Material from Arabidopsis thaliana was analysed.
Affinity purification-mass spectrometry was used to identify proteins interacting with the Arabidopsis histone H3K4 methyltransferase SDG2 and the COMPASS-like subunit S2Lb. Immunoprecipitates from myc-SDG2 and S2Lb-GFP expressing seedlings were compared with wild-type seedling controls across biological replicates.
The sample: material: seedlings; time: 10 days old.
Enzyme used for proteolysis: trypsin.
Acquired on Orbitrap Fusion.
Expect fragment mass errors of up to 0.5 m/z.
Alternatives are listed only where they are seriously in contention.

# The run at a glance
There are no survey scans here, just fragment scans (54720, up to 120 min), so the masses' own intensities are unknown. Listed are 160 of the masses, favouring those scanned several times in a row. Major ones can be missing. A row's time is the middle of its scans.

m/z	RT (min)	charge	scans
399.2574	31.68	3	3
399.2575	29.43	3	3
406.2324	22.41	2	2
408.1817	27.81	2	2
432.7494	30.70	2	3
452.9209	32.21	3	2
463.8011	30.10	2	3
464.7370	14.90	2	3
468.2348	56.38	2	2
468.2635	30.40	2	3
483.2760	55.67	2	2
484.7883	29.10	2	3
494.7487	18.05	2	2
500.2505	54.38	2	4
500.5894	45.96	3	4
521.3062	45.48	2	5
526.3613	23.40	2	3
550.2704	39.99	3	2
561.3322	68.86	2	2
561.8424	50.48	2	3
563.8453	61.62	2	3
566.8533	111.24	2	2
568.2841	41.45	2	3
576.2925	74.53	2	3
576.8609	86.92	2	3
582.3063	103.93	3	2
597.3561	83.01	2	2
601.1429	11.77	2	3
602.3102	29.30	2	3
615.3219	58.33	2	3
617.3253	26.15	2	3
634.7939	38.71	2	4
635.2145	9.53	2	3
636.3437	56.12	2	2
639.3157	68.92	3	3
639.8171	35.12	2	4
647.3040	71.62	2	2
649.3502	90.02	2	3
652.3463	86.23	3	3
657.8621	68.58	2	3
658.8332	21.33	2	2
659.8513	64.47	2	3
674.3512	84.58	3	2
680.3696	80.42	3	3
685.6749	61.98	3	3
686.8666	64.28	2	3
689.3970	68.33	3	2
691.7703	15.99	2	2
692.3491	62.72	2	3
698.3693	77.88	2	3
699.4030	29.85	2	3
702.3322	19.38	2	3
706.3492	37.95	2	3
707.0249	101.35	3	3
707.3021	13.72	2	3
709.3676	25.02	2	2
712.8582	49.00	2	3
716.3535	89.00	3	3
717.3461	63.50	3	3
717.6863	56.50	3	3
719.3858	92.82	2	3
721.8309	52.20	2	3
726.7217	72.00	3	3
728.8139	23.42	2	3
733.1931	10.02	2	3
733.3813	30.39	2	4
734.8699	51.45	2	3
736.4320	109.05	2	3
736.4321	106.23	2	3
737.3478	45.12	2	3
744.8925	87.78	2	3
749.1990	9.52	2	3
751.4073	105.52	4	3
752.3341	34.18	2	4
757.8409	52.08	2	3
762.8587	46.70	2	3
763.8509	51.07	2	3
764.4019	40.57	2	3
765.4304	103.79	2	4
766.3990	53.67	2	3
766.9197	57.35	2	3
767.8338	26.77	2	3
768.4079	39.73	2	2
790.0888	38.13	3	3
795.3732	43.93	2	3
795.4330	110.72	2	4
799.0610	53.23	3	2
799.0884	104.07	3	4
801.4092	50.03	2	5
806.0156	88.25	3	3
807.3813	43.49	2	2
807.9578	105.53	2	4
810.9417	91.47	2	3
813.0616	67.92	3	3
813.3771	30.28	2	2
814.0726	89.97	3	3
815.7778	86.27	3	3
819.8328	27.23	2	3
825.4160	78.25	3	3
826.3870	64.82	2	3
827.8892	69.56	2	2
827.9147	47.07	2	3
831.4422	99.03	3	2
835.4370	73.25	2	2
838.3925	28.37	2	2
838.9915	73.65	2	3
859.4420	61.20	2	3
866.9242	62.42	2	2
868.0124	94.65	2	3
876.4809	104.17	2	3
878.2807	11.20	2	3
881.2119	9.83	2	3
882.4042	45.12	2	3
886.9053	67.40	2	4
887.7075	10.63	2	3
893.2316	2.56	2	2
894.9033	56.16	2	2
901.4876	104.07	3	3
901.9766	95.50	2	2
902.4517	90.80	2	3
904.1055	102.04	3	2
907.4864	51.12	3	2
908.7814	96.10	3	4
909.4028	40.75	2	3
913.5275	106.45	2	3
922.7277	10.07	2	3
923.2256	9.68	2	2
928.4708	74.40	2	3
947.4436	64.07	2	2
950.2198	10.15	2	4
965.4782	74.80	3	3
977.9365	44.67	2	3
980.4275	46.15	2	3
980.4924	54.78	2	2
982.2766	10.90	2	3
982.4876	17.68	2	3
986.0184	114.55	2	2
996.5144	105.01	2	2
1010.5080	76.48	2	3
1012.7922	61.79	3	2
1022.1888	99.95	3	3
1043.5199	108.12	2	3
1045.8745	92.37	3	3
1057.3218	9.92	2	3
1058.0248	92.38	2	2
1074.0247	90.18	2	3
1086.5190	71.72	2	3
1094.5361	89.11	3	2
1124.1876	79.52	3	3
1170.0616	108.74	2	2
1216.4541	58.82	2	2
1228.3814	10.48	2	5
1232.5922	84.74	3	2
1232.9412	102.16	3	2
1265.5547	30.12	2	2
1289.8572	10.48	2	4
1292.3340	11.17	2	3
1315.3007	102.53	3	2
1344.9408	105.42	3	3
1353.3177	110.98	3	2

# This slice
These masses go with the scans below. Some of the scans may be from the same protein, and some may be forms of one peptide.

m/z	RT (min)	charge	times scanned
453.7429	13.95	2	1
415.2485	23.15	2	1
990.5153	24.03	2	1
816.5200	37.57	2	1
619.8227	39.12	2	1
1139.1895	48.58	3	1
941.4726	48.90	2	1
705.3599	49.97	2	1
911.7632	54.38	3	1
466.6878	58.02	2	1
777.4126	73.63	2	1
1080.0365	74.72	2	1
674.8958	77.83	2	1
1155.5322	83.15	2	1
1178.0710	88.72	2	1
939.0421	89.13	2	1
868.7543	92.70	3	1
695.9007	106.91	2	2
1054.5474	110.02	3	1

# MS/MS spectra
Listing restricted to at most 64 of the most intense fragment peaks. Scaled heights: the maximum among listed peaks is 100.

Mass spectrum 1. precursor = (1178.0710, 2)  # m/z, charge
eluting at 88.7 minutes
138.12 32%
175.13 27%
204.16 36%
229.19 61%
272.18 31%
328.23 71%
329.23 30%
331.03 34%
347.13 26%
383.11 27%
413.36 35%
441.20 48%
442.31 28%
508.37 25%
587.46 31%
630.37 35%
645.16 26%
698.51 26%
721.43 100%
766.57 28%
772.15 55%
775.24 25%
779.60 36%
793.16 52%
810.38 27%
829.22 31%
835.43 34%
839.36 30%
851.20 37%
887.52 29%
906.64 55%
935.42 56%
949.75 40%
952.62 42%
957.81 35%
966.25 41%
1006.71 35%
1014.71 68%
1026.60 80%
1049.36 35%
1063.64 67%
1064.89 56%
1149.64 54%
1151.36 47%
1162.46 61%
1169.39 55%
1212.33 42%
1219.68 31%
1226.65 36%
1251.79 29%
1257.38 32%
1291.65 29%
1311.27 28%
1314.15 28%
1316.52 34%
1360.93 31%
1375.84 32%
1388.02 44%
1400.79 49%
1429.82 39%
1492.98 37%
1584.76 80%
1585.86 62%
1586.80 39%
Best hit: VEVITNDPSGC[Carbamidomethyl]TFTLGFDNLR
Posterior probability: 90%
Protein: Exocyst complex component SEC3A (SEC3A, Q9SX85)
Peaks accounted for: 175.13 (y1) | 721.43 (y6) | 935.42 (y8) | 1400.79 (y12) | 1584.76 (y14) | 793.16 (y14(2+)) | 1014.71 (y18(2+)) | 229.19 (b2) | 328.23 (b3) | 441.20 (b4) | 413.36 (a4) | 1169.39 (precursor-H2O(2+)) | 1585.86 (y14 M+1)

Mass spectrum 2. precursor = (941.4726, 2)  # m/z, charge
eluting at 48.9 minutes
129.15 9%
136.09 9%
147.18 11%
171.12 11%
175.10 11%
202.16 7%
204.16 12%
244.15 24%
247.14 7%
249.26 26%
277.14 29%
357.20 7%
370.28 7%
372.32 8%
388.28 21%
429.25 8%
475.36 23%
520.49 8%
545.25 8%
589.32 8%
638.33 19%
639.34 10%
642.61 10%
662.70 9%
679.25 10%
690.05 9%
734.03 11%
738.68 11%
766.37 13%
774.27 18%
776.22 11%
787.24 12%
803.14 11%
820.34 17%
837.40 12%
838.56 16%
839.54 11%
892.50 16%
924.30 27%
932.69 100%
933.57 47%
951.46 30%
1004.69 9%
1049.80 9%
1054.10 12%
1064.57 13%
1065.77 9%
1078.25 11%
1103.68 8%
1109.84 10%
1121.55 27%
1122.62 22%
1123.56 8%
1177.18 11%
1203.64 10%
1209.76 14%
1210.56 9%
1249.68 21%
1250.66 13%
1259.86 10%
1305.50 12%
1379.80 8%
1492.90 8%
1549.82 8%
Best hit: IYLNEQGINAQYSGPSK
Posterior probability: 99%
Protein: Rhodanese-like domain-containing protein 8, chloroplastic (STR8, F4I933)
Peaks accounted for: 147.18 (y1) | 388.28 (y4) | 475.36 (y5) | 638.33 (y6) | 766.37 (y7) | 837.40 (y8) | 951.46 (y9) | 1064.57 (y10) | 1121.55 (y11) | 1249.68 (y12) | 690.05 (y13(2+)) | 1492.90 (y14) | 277.14 (b2) | 129.15 (y1-H2O) | 370.28 (y4-H2O) | 372.32 (b3-H2O) | 249.26 (a2) | 1379.80 (a12) | 932.69 (precursor-H2O(2+)) | 136.09 (imm Y) | 1065.77 (y10 M+1) | 1122.62 (y11 M+1) | 1250.66 (y12 M+1)

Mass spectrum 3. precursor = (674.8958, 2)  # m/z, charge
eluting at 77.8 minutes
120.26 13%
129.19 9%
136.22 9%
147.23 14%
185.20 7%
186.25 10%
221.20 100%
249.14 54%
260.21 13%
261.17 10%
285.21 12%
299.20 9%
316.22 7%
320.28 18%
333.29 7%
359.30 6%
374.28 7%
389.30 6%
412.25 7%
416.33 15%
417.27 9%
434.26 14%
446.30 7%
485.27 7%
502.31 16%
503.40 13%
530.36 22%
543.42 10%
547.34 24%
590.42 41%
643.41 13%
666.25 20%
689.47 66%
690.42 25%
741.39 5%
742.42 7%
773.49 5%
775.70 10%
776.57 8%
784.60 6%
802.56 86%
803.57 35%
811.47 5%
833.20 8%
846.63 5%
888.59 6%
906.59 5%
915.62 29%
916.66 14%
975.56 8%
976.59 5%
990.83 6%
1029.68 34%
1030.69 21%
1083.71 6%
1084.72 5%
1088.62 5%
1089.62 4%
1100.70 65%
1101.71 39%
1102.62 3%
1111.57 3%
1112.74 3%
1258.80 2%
Best hit: TFANLLVSSGVLK
Posterior probability: 65%
Lower-ranked matches: TFANLLVSSGVIK, 35%
Protein: Fasciclin-like arabinogalactan protein 8 (FLA8, O22126) (or a close relative)
Peaks accounted for (first sequence): 147.23 (y1) | 260.21 (y2) | 359.30 (y3) | 416.33 (y4) | 503.40 (y5) | 590.42 (y6) | 689.47 (y7) | 802.56 (y8) | 915.62 (y9) | 1029.68 (y10) | 1100.70 (y11) | 249.14 (b2) | 320.28 (b3) | 434.26 (b4) | 547.34 (b5) | 846.63 (b8) | 1089.62 (b11) | 129.19 (y1-H2O) | 485.27 (y5-H2O) | 784.60 (y8-H2O) | 1083.71 (y11-NH3) | 530.36 (b5-NH3) | 643.41 (b6-NH3) | 741.39 (b7-H2O) | 742.42 (b7-NH3) | 221.20 (a2) | 666.25 (precursor-H2O(2+)) | 120.26 (imm F) | 690.42 (y7 M+1) | 803.57 (y8 M+1) | 916.66 (y9 M+1) | 1030.69 (y10 M+1) | 1084.72 (y11-NH3 M+1) | 1101.71 (y11 M+1)

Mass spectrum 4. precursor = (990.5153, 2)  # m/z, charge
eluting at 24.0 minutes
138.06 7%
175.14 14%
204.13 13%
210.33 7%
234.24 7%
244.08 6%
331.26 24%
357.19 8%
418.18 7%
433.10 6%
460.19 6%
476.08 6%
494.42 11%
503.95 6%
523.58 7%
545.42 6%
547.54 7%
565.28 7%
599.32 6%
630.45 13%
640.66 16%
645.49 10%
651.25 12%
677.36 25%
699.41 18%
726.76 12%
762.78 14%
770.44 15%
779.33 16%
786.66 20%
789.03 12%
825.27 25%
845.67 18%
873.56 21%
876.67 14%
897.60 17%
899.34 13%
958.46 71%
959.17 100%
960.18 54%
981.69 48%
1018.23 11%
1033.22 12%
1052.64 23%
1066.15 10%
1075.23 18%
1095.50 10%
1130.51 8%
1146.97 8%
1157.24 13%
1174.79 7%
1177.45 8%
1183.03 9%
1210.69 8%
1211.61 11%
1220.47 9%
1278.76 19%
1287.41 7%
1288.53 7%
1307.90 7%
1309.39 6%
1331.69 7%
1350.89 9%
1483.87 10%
Best hit: M[Oxidation]RNPDEKPLIAPEAAPSK
Posterior probability: 90%
Protein: Proton pump-interactor 1 (PPI1, O23144)
Peaks accounted for: 234.24 (y2) | 331.26 (y3) | 699.41 (y7) | 770.44 (y8) | 547.54 (y11(2+)) | 1350.89 (y13) | 418.18 (b3) | 630.45 (b5) | 1210.69 (b10) | 981.69 (precursor-H2O(2+))

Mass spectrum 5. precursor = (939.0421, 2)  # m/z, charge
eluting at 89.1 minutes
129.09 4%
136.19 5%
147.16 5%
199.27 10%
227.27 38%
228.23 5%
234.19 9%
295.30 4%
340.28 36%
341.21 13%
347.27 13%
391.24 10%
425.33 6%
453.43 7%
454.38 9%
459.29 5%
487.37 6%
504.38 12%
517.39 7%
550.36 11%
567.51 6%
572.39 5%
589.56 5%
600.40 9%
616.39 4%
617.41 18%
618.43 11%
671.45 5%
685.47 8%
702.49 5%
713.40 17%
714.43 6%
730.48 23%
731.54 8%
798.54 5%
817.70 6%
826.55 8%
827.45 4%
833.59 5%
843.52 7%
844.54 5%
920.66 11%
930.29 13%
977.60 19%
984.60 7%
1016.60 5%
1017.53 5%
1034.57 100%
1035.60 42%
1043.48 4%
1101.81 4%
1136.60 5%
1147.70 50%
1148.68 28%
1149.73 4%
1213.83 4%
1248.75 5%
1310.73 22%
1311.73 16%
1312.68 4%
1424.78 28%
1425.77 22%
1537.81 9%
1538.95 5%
Best hit: ILLLNYIGGSTNTGILSK
Posterior probability: 99%
Protein: Protoporphyrinogen oxidase 1, chloroplastic (PPOX1, P55826)
Peaks accounted for: 147.16 (y1) | 234.19 (y2) | 347.27 (y3) | 517.39 (y5) | 618.43 (y6) | 833.59 (y8) | 920.66 (y9) | 977.60 (y10) | 1034.57 (y11) | 1147.70 (y12) | 1310.73 (y13) | 1424.78 (y14) | 1537.81 (y15) | 227.27 (b2) | 340.28 (b3) | 453.43 (b4) | 567.51 (b5) | 730.48 (b6) | 843.52 (b7) | 129.09 (y1-H2O) | 600.40 (y6-H2O) | 1016.60 (y11-H2O) | 550.36 (b5-NH3) | 826.55 (b7-NH3) | 199.27 (a2) | 425.33 (a4) | 702.49 (a6) | 930.29 (precursor-H2O(2+)) | 136.19 (imm Y) | 731.54 (b6 M+1) | 827.45 (b7-NH3 M+1) | 844.54 (b7 M+1) | 1035.60 (y11 M+1) | 1148.68 (y12 M+1) | 1311.73 (y13 M+1) | 1425.77 (y14 M+1) | 1538.95 (y15 M+1)

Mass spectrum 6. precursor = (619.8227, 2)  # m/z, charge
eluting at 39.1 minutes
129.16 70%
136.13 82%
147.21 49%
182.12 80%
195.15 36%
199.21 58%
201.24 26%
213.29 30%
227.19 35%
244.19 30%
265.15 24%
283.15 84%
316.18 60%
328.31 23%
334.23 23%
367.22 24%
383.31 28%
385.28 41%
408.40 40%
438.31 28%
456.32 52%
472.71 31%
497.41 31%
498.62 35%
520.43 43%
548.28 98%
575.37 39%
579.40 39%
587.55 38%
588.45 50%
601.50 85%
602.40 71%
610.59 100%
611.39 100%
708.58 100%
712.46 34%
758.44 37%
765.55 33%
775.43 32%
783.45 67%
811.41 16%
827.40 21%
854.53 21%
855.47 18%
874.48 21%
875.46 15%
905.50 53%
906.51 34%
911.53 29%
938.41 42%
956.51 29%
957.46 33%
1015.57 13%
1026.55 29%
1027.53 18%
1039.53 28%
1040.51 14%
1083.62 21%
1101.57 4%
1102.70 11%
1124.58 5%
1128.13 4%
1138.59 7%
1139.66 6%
Best hit: [Acetyl]-LGDGAAESLHVK
Posterior probability: 90%
Protein: Fructose-bisphosphate aldolase 8, cytosolic (FBA8, Q9LF98)
Peaks accounted for: 147.21 (y1) | 383.31 (y3) | 712.46 (y6) | 783.45 (y7) | 854.53 (y8) | 911.53 (y9) | 1026.55 (y10) | 1083.62 (y11) | 213.29 (b2) | 328.31 (b3) | 385.28 (b4) | 456.32 (b5) | 129.16 (y1-H2O) | 195.15 (b2-H2O) | 367.22 (b4-H2O) | 438.31 (b5-H2O) | 1027.53 (y10 M+1)

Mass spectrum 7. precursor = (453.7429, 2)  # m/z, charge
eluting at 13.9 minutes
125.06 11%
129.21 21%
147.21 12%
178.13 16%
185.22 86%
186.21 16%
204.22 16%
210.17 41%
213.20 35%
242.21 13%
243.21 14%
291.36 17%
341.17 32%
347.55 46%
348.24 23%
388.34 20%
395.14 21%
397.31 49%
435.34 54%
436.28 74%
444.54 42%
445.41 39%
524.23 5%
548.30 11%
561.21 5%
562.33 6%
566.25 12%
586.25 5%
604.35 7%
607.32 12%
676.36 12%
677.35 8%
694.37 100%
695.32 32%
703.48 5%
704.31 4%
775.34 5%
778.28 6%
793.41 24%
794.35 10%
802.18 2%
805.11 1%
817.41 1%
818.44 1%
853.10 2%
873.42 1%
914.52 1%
Best hit: IVSHEHGK
Posterior probability: 98%
Protein: Jacalin-related lectin 35 (JAL35, O04309)
Peaks accounted for: 147.21 (y1) | 204.22 (y2) | 341.17 (y3) | 607.32 (y5) | 694.37 (y6) | 347.55 (y6(2+)) | 793.41 (y7) | 397.31 (y7(2+)) | 213.20 (b2) | 566.25 (b5) | 703.48 (b6) | 129.21 (y1-H2O) | 676.36 (y6-H2O) | 775.34 (y7-H2O) | 388.34 (y7-H2O(2+)) | 548.30 (b5-H2O) | 185.22 (a2) | 444.54 (precursor-H2O(2+)) | 695.32 (y6 M+1) | 794.35 (y7 M+1)

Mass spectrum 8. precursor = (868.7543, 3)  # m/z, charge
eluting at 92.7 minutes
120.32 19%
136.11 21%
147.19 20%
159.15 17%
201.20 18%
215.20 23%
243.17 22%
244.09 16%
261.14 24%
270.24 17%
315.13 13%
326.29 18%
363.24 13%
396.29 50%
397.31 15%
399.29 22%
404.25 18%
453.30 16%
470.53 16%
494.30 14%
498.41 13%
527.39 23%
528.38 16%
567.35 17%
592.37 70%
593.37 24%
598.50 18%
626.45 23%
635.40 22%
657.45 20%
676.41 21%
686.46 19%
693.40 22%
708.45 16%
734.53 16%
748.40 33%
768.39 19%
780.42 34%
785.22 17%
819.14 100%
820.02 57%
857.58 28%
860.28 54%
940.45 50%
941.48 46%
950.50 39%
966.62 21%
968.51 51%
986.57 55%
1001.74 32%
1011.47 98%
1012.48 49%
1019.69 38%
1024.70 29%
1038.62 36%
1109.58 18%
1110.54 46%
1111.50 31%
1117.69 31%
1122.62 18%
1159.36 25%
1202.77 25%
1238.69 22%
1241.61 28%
Best hit: LESYFQSIPGIQMVAC[Carbamidomethyl]STPYNAK
Posterior probability: 99%
Protein: Pyruvate dehydrogenase E1 component subunit beta-2, chloroplastic (PDH-E1 BETA, Q9C6Z3) (or a close relative)
Peaks accounted for: 147.19 (y1) | 592.37 (y5) | 693.40 (y6) | 780.42 (y7) | 940.45 (y8) | 1011.47 (y9) | 1110.54 (y10) | 1241.61 (y11) | 819.14 (y15(2+)) | 243.17 (b2) | 768.39 (b6) | 968.51 (b8) | 1122.62 (b10) | 201.20 (y2-NH3) | 950.50 (b8-H2O) | 215.20 (a2) | 676.41 (y12-H2O(2+) or y6-NH3) | 136.11 (imm Y) | 593.37 (y5 M+1) | 1012.48 (y9 M+1) | 1111.50 (y10 M+1)

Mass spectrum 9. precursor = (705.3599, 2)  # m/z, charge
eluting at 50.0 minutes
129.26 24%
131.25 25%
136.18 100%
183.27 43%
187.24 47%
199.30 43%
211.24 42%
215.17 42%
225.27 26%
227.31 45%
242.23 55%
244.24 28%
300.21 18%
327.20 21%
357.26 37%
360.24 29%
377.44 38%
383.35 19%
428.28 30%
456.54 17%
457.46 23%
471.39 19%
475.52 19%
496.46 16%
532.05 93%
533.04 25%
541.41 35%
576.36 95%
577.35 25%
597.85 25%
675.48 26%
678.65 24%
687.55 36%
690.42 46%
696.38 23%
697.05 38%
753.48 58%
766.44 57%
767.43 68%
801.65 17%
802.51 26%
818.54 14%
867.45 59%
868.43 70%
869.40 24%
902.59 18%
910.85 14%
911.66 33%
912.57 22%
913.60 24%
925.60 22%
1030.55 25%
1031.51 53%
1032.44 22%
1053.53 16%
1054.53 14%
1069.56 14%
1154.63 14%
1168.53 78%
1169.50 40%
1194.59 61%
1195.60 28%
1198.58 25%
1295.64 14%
Best hit: LKNESC[Carbamidomethyl]HPSIPK
Posterior probability: 70%
Lower-ranked matches: other, 30%
Protein: Uncharacterized protein (At4g13577, A0A1P8B3W6), if the peptide is right
Peaks accounted for: 244.24 (y2) | 357.26 (y3) | 541.41 (y5) | 678.65 (y6) | 925.60 (y8) | 1168.53 (y10) | 242.23 (b2) | 1053.53 (b9) | 129.26 (y1-H2O) | 225.27 (b2-NH3) | 696.38 (precursor-H2O(2+)) | 1169.50 (y10 M+1)

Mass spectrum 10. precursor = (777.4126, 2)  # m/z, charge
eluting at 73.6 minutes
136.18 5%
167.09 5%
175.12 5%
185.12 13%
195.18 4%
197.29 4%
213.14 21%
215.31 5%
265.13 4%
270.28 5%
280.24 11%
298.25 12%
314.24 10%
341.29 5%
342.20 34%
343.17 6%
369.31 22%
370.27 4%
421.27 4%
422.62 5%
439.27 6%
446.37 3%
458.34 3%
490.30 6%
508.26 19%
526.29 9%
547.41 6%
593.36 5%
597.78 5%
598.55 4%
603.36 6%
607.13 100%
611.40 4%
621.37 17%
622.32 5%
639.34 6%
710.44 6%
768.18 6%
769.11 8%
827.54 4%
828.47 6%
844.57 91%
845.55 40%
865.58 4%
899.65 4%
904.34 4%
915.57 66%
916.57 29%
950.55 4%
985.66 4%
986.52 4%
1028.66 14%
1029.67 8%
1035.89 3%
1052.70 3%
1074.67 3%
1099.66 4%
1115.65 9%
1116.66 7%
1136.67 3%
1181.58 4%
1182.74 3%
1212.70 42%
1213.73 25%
Best hit: [Delta:H(2)C(2)]-EGEPSIAPSLTLTGR
Posterior probability: 80%
Lower-ranked matches: other, 20%
Protein: Photosystem I reaction center subunit XI, chloroplastic (PSAL, Q9SUI4), if the peptide is right
Peaks accounted for: 175.12 (y1) | 446.37 (y4) | 547.41 (y5) | 844.57 (y8) | 915.57 (y9) | 458.34 (y9(2+)) | 1028.66 (y10) | 1115.65 (y11) | 1212.70 (y12) | 607.13 (y12(2+)) | 213.14 (b2) | 342.20 (b3) | 439.27 (b4) | 526.29 (b5) | 639.34 (b6) | 710.44 (b7) | 827.54 (y8-NH3) | 195.18 (b2-H2O) | 421.27 (b4-H2O) | 508.26 (b5-H2O) | 621.37 (b6-H2O) | 185.12 (a2) | 314.24 (a3) | 611.40 (a6) | 845.55 (y8 M+1) | 916.57 (y9 M+1) | 1029.67 (y10 M+1) | 1116.66 (y11 M+1) | 1213.73 (y12 M+1)

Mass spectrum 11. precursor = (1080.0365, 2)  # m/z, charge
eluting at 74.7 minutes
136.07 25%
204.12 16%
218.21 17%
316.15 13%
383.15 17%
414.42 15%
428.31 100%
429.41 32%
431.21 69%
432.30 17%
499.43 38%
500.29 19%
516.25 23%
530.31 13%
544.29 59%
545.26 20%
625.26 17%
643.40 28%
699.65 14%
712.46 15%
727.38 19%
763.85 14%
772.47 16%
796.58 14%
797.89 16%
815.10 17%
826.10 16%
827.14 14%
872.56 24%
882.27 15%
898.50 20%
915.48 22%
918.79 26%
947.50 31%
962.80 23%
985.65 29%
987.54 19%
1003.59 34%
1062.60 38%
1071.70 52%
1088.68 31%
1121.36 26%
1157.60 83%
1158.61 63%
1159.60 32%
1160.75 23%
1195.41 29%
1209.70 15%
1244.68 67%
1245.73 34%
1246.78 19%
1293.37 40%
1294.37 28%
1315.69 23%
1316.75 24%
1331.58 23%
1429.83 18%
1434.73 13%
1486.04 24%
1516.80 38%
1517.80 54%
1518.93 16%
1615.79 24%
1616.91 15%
Best hit: NQADVDALMLELDGTPNKSK
Posterior probability: 85%
Lower-ranked matches: other, 15%
Protein: Enolase 1, chloroplastic (ENO1, Q9C9C4)
Peaks accounted for: 1088.68 (y10) | 1516.80 (y14) | 643.40 (b6) | 1486.04 (b14) | 1315.69 (y12-NH3) | 625.26 (b6-H2O)

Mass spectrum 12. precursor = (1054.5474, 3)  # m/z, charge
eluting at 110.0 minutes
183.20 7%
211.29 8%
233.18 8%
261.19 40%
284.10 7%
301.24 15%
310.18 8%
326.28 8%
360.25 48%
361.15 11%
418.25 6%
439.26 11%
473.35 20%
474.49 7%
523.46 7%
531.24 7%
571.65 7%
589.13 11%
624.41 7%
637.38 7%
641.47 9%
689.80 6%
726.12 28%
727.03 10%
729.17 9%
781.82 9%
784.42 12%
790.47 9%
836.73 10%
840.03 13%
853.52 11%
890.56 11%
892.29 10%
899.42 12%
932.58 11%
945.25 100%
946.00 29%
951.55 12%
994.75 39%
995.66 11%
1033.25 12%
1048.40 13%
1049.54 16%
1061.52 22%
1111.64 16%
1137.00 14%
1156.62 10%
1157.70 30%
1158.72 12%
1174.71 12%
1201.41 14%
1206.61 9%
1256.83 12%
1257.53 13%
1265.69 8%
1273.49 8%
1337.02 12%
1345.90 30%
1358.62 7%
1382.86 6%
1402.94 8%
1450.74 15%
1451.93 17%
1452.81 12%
Best hit: [Delta:H(2)C(2)]-YAVIC[Carbamidomethyl]QENGLVPIVEPEILVDGSHDIQK
Posterior probability: 85%
Lower-ranked matches: other, 15%
Protein: Fructose-bisphosphate aldolase 8, cytosolic (FBA8, Q9LF98) (or a close relative)
Peaks accounted for: 784.42 (y7) | 899.42 (y8) | 1111.64 (y10) | 1450.74 (y13) | 726.12 (y13(2+)) | 790.47 (y14(2+)) | 840.03 (y15(2+)) | 945.25 (y17(2+)) | 994.75 (y18(2+)) | 1137.00 (y21(2+)) | 1201.41 (y22(2+)) | 261.19 (b2) | 360.25 (b3) | 473.35 (b4) | 890.56 (b7) | 1061.52 (b9) | 531.24 (b9(2+)) | 1174.71 (b10) | 637.38 (b11(2+)) | 1206.61 (y11-H2O) | 1156.62 (b10-H2O) | 233.18 (a2) | 361.15 (b3 M+1) | 474.49 (b4 M+1)

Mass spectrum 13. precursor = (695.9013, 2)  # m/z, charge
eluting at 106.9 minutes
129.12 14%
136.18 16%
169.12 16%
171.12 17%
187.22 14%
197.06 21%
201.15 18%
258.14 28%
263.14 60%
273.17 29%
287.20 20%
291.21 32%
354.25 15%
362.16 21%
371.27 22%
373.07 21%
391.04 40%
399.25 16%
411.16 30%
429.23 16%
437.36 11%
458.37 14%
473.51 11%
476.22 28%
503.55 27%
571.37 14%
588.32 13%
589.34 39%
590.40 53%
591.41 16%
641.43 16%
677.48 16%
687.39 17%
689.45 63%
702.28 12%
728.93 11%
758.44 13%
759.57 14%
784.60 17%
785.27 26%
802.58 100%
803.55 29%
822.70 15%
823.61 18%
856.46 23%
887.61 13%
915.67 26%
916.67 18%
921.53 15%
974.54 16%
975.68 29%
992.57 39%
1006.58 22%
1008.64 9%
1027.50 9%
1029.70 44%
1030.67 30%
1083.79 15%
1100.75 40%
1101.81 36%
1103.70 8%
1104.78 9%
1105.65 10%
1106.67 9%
Best hit: [Acetyl]-TFANLLVSSGVLK
Posterior probability: 85%
Lower-ranked matches: other, 15%
Protein: Fasciclin-like arabinogalactan protein 8 (FLA8, O22126) (or a close relative)
Peaks accounted for: 590.40 (y6) | 689.45 (y7) | 802.58 (y8) | 915.67 (y9) | 1029.70 (y10) | 1100.75 (y11) | 291.21 (b2) | 362.16 (b3) | 476.22 (b4) | 589.34 (b5) | 975.68 (b9) | 129.12 (y1-H2O) | 273.17 (b2-H2O) | 571.37 (b5-H2O) | 263.14 (a2) | 1103.70 (a11) | 458.37 (b4-H2O or y9(2+)) | 591.41 (y6 M+1) | 803.55 (y8 M+1) | 916.67 (y9 M+1) | 1030.67 (y10 M+1)

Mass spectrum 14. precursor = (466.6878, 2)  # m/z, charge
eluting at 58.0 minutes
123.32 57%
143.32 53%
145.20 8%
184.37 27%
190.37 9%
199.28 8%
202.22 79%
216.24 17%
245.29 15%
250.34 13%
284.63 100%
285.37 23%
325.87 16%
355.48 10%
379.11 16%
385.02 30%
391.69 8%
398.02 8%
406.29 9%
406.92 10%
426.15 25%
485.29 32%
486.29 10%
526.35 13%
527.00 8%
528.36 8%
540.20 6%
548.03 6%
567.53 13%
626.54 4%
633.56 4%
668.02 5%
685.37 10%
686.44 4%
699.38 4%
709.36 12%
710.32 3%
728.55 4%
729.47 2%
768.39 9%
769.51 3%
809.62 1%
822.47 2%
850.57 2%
Best hit: not identified

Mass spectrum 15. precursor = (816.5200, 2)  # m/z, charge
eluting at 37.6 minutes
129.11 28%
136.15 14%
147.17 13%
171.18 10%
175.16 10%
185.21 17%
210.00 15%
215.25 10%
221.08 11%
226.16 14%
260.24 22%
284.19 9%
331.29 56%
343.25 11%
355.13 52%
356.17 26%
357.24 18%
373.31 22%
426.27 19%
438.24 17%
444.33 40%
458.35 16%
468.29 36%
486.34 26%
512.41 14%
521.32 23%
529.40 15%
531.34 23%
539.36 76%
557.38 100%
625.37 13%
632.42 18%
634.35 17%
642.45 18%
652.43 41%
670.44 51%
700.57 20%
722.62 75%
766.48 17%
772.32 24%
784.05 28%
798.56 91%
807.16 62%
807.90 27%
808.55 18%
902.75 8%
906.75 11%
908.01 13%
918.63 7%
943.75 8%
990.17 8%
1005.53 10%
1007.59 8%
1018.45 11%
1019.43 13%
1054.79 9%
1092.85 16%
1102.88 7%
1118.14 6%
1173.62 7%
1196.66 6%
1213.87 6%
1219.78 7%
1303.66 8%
Best hit: unknown

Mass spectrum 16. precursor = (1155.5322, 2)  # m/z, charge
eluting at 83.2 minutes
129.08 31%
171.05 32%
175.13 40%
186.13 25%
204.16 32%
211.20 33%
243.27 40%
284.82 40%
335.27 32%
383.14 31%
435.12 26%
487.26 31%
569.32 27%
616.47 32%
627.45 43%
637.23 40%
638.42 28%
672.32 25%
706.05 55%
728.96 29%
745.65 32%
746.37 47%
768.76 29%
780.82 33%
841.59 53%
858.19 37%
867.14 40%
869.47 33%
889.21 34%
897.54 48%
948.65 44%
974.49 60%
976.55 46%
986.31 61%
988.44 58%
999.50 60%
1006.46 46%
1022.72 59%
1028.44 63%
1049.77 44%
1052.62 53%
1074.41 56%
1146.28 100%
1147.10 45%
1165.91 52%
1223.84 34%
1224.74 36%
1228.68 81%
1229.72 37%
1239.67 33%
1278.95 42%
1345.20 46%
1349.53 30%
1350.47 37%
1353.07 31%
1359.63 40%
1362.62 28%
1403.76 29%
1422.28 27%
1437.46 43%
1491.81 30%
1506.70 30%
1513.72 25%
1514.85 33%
Best hit: GYITSDC[Carbamidomethyl]DAVSIIYDAQGYAK
Posterior probability: 90%
Protein: Probable beta-D-xylosidase 7 (BXL7, Q9SGZ5)
Peaks accounted for: 1028.44 (y9) | 1228.68 (y11) | 1513.72 (y14) | 435.12 (b4) | 129.08 (y1-H2O) | 637.23 (b6 or y6) | 1146.28 (precursor-H2O(2+)) | 1229.72 (y11 M+1)

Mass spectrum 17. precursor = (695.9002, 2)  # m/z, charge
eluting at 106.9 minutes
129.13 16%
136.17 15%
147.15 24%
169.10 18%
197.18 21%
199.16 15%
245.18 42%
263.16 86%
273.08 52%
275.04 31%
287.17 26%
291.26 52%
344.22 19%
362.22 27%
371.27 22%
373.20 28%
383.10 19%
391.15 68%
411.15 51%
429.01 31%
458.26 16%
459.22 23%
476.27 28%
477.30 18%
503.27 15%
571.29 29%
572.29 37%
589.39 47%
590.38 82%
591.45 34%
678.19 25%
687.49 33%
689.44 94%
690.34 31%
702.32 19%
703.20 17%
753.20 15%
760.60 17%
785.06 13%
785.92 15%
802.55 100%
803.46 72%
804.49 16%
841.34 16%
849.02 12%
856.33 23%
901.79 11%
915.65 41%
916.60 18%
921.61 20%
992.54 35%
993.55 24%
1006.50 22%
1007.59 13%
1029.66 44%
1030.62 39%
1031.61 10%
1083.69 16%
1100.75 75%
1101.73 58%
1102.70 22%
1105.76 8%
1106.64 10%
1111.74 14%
The same precursor as scan 13 and at about the same time. Shared peaks include that scan's b4, b5, y6, y7, y8, y9, y10 and y11.
Best hit: [Acetyl]-TFANLLVSSGVLK
Posterior probability: 85%
Lower-ranked matches: other, 15%
Protein: Fasciclin-like arabinogalactan protein 8 (FLA8, O22126) (or a close relative)
Peaks accounted for: 147.15 (y1) | 503.27 (y5) | 590.38 (y6) | 689.44 (y7) | 802.55 (y8) | 915.65 (y9) | 1029.66 (y10) | 1100.75 (y11) | 291.26 (b2) | 362.22 (b3) | 476.27 (b4) | 589.39 (b5) | 702.32 (b6) | 129.13 (y1-H2O) | 1083.69 (y11-NH3) | 273.08 (b2-H2O) | 344.22 (b3-H2O) | 458.26 (b4-H2O) | 459.22 (b4-NH3) | 571.29 (b5-H2O) | 572.29 (b5-NH3) | 263.16 (a2) | 591.45 (y6 M+1) | 690.34 (y7 M+1) | 916.60 (y9 M+1) | 1101.73 (y11 M+1)

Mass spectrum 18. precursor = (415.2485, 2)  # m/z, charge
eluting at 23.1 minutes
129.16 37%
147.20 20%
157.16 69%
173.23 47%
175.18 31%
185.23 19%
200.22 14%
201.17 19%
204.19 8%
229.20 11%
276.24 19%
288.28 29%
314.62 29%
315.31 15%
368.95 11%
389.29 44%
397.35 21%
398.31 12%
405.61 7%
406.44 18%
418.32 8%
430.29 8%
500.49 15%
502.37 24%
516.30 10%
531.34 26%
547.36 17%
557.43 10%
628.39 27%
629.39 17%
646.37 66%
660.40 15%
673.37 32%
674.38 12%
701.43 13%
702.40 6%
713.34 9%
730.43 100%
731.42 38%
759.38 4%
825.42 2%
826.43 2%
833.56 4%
Best hit: VGGNIITR
Posterior probability: 95%
Protein: Protoporphyrinogen oxidase 1, chloroplastic (PPOX1, P55826)
Peaks accounted for: 175.18 (y1) | 276.24 (y2) | 389.29 (y3) | 502.37 (y4) | 673.37 (y6) | 730.43 (y7) | 157.16 (b2) | 129.16 (a2) | 406.44 (precursor-H2O(2+)) | 674.38 (y6 M+1) | 731.42 (y7 M+1)

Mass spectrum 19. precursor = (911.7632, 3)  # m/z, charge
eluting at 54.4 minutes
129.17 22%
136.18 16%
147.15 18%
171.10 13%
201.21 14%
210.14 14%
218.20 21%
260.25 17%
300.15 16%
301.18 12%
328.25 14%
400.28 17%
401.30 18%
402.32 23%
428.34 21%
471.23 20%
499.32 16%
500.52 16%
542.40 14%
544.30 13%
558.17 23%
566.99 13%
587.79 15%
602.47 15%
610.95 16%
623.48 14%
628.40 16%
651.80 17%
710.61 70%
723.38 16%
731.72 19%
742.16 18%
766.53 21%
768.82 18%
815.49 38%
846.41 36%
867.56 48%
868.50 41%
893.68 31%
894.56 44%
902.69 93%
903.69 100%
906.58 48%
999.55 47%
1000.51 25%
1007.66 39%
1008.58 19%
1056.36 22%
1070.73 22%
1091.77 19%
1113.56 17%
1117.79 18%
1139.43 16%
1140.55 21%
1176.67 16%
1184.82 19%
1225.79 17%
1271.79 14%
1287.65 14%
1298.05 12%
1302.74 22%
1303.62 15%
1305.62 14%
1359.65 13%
Best hit: NAVYHQGC[Carbamidomethyl]DSVAC[Carbamidomethyl]SNAAIDQAVAIAK
Posterior probability: 90%
Protein: Probable beta-D-xylosidase 7 (BXL7, Q9SGZ5)
Peaks accounted for: 147.15 (y1) | 218.20 (y2) | 402.32 (y4) | 815.49 (y8) | 999.55 (y10) | 500.52 (y10(2+)) | 1070.73 (y11) | 1184.82 (y12) | 1271.79 (y13) | 902.69 (y18(2+)) | 566.99 (b10(2+)) | 1302.74 (b12) | 651.80 (b12(2+)) | 731.72 (b13(2+)) | 903.69 (b17(2+)) | 129.17 (y1-H2O) | 201.21 (y2-NH3) | 893.68 (y18-H2O(2+)) | 766.53 (b14-H2O(2+)) | 894.56 (b17-H2O(2+)) | 136.18 (imm Y) | 1000.51 (y10 M+1) | 1303.62 (b12 M+1)

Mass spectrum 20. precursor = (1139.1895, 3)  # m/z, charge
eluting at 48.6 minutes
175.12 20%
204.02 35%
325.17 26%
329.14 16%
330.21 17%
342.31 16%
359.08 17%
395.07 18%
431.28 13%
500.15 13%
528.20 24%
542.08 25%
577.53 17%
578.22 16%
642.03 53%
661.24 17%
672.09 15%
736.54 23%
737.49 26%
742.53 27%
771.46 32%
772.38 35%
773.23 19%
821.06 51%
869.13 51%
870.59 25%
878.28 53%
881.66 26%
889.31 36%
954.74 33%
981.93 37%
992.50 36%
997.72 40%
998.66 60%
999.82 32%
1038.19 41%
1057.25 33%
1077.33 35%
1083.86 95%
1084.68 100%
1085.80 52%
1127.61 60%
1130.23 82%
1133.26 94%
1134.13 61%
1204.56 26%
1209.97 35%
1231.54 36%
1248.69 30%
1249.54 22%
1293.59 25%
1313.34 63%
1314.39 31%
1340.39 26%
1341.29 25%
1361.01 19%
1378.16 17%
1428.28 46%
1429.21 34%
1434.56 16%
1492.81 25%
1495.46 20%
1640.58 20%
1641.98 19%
Best hit: TGGNTETETEEVPEASEEEIEAPVQEEKPQK via the M+1 peak
Posterior probability: 55%
Lower-ranked matches: TGGNTETETEEVPEASEEEIEAPVQ[Deamidated]EEKPQK, 20%; TGGNTETETEEVPEASEEEIEAPVQEEKPQ[Deamidated]K, 5%; other, 20%
Protein: Proton pump-interactor 1 (PPI1, O23144)
Peaks accounted for (first sequence): 500.15 (y4) | 577.53 (y10(2+)) | 1083.86 (y19(2+)) | 1313.34 (y23(2+)) | 1428.28 (y25(2+)) | 1492.81 (y26(2+)) | 330.21 (b4) | 431.28 (b5) | 661.24 (b7) | 1248.69 (b12) | 881.66 (b17(2+)) | 772.38 (b8-H2O) | 1231.54 (b12-NH3) | 542.08 (y9(2+) or b6-H2O) | 773.23 (b8-H2O M+1) | 1249.54 (b12 M+1)

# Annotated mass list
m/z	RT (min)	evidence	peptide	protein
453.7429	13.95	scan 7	IVSHEHGK	JAL35
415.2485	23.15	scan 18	VGGNIITR	PPOX1
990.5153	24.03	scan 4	M[Oxidation]RNPDEKPLIAPEAAPSK	PPI1
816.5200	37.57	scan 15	no label	-
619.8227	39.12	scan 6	[Acetyl]-LGDGAAESLHVK	FBA8
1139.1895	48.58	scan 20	TGGNTETETEEVPEASEEEIEAPVQEEKPQK via the M+1 peak (modification uncertain)	PPI1
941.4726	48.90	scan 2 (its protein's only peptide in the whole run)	IYLNEQGINAQYSGPSK	STR8 (rests on one peptide)
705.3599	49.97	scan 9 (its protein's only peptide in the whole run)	LKNESC[Carbamidomethyl]HPSIPK (uncertain)	Uncharacterized protein (A0A1P8B3W6), if the peptide is right (rests on one peptide)
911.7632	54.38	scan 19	NAVYHQGC[Carbamidomethyl]DSVAC[Carbamidomethyl]SNAAIDQAVAIAK	BXL7
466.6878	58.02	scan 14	no label	-
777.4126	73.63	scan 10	[Delta:H(2)C(2)]-EGEPSIAPSLTLTGR (uncertain)	PSAL, if the peptide is right
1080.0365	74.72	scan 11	NQADVDALMLELDGTPNKSK	ENO1
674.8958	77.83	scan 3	TFANLLVSSGVLK (I or L uncertain)	FLA8 (or a close relative)
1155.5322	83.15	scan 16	GYITSDC[Carbamidomethyl]DAVSIIYDAQGYAK	BXL7
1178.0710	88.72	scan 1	VEVITNDPSGC[Carbamidomethyl]TFTLGFDNLR	SEC3A
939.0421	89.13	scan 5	ILLLNYIGGSTNTGILSK	PPOX1
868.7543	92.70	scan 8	LESYFQSIPGIQMVAC[Carbamidomethyl]STPYNAK	PDH-E1 BETA (or a close relative)
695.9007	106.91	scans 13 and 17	[Acetyl]-TFANLLVSSGVLK	FLA8 (or a close relative)
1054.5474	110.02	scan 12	[Delta:H(2)C(2)]-YAVIC[Carbamidomethyl]QENGLVPIVEPEILVDGSHDIQK	FBA8 (or a close relative)

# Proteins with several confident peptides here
- Scans 4 and 20: 2 peptides of Proton pump-interactor 1 (PPI1, O23144). These scans cover residues 380-397 and 525-555 of its 612 residues.
- Scans 5 and 18: 2 peptides of Protoporphyrinogen oxidase 1, chloroplastic (PPOX1, P55826). These scans cover residues 95-102 and 421-438 of its 537 residues.
- Scans 6 and 12: 2 peptides of Fructose-bisphosphate aldolase 8, cytosolic (FBA8, Q9LF98). These scans cover residues 169-196 and 343-354 of its 358 residues. 1 of the peptides could also come from a close relative.
- Scans 16 and 19: 2 peptides of Probable beta-D-xylosidase 7 (BXL7, Q9SGZ5). These scans cover residues 287-307 and 455-480 of its 767 residues.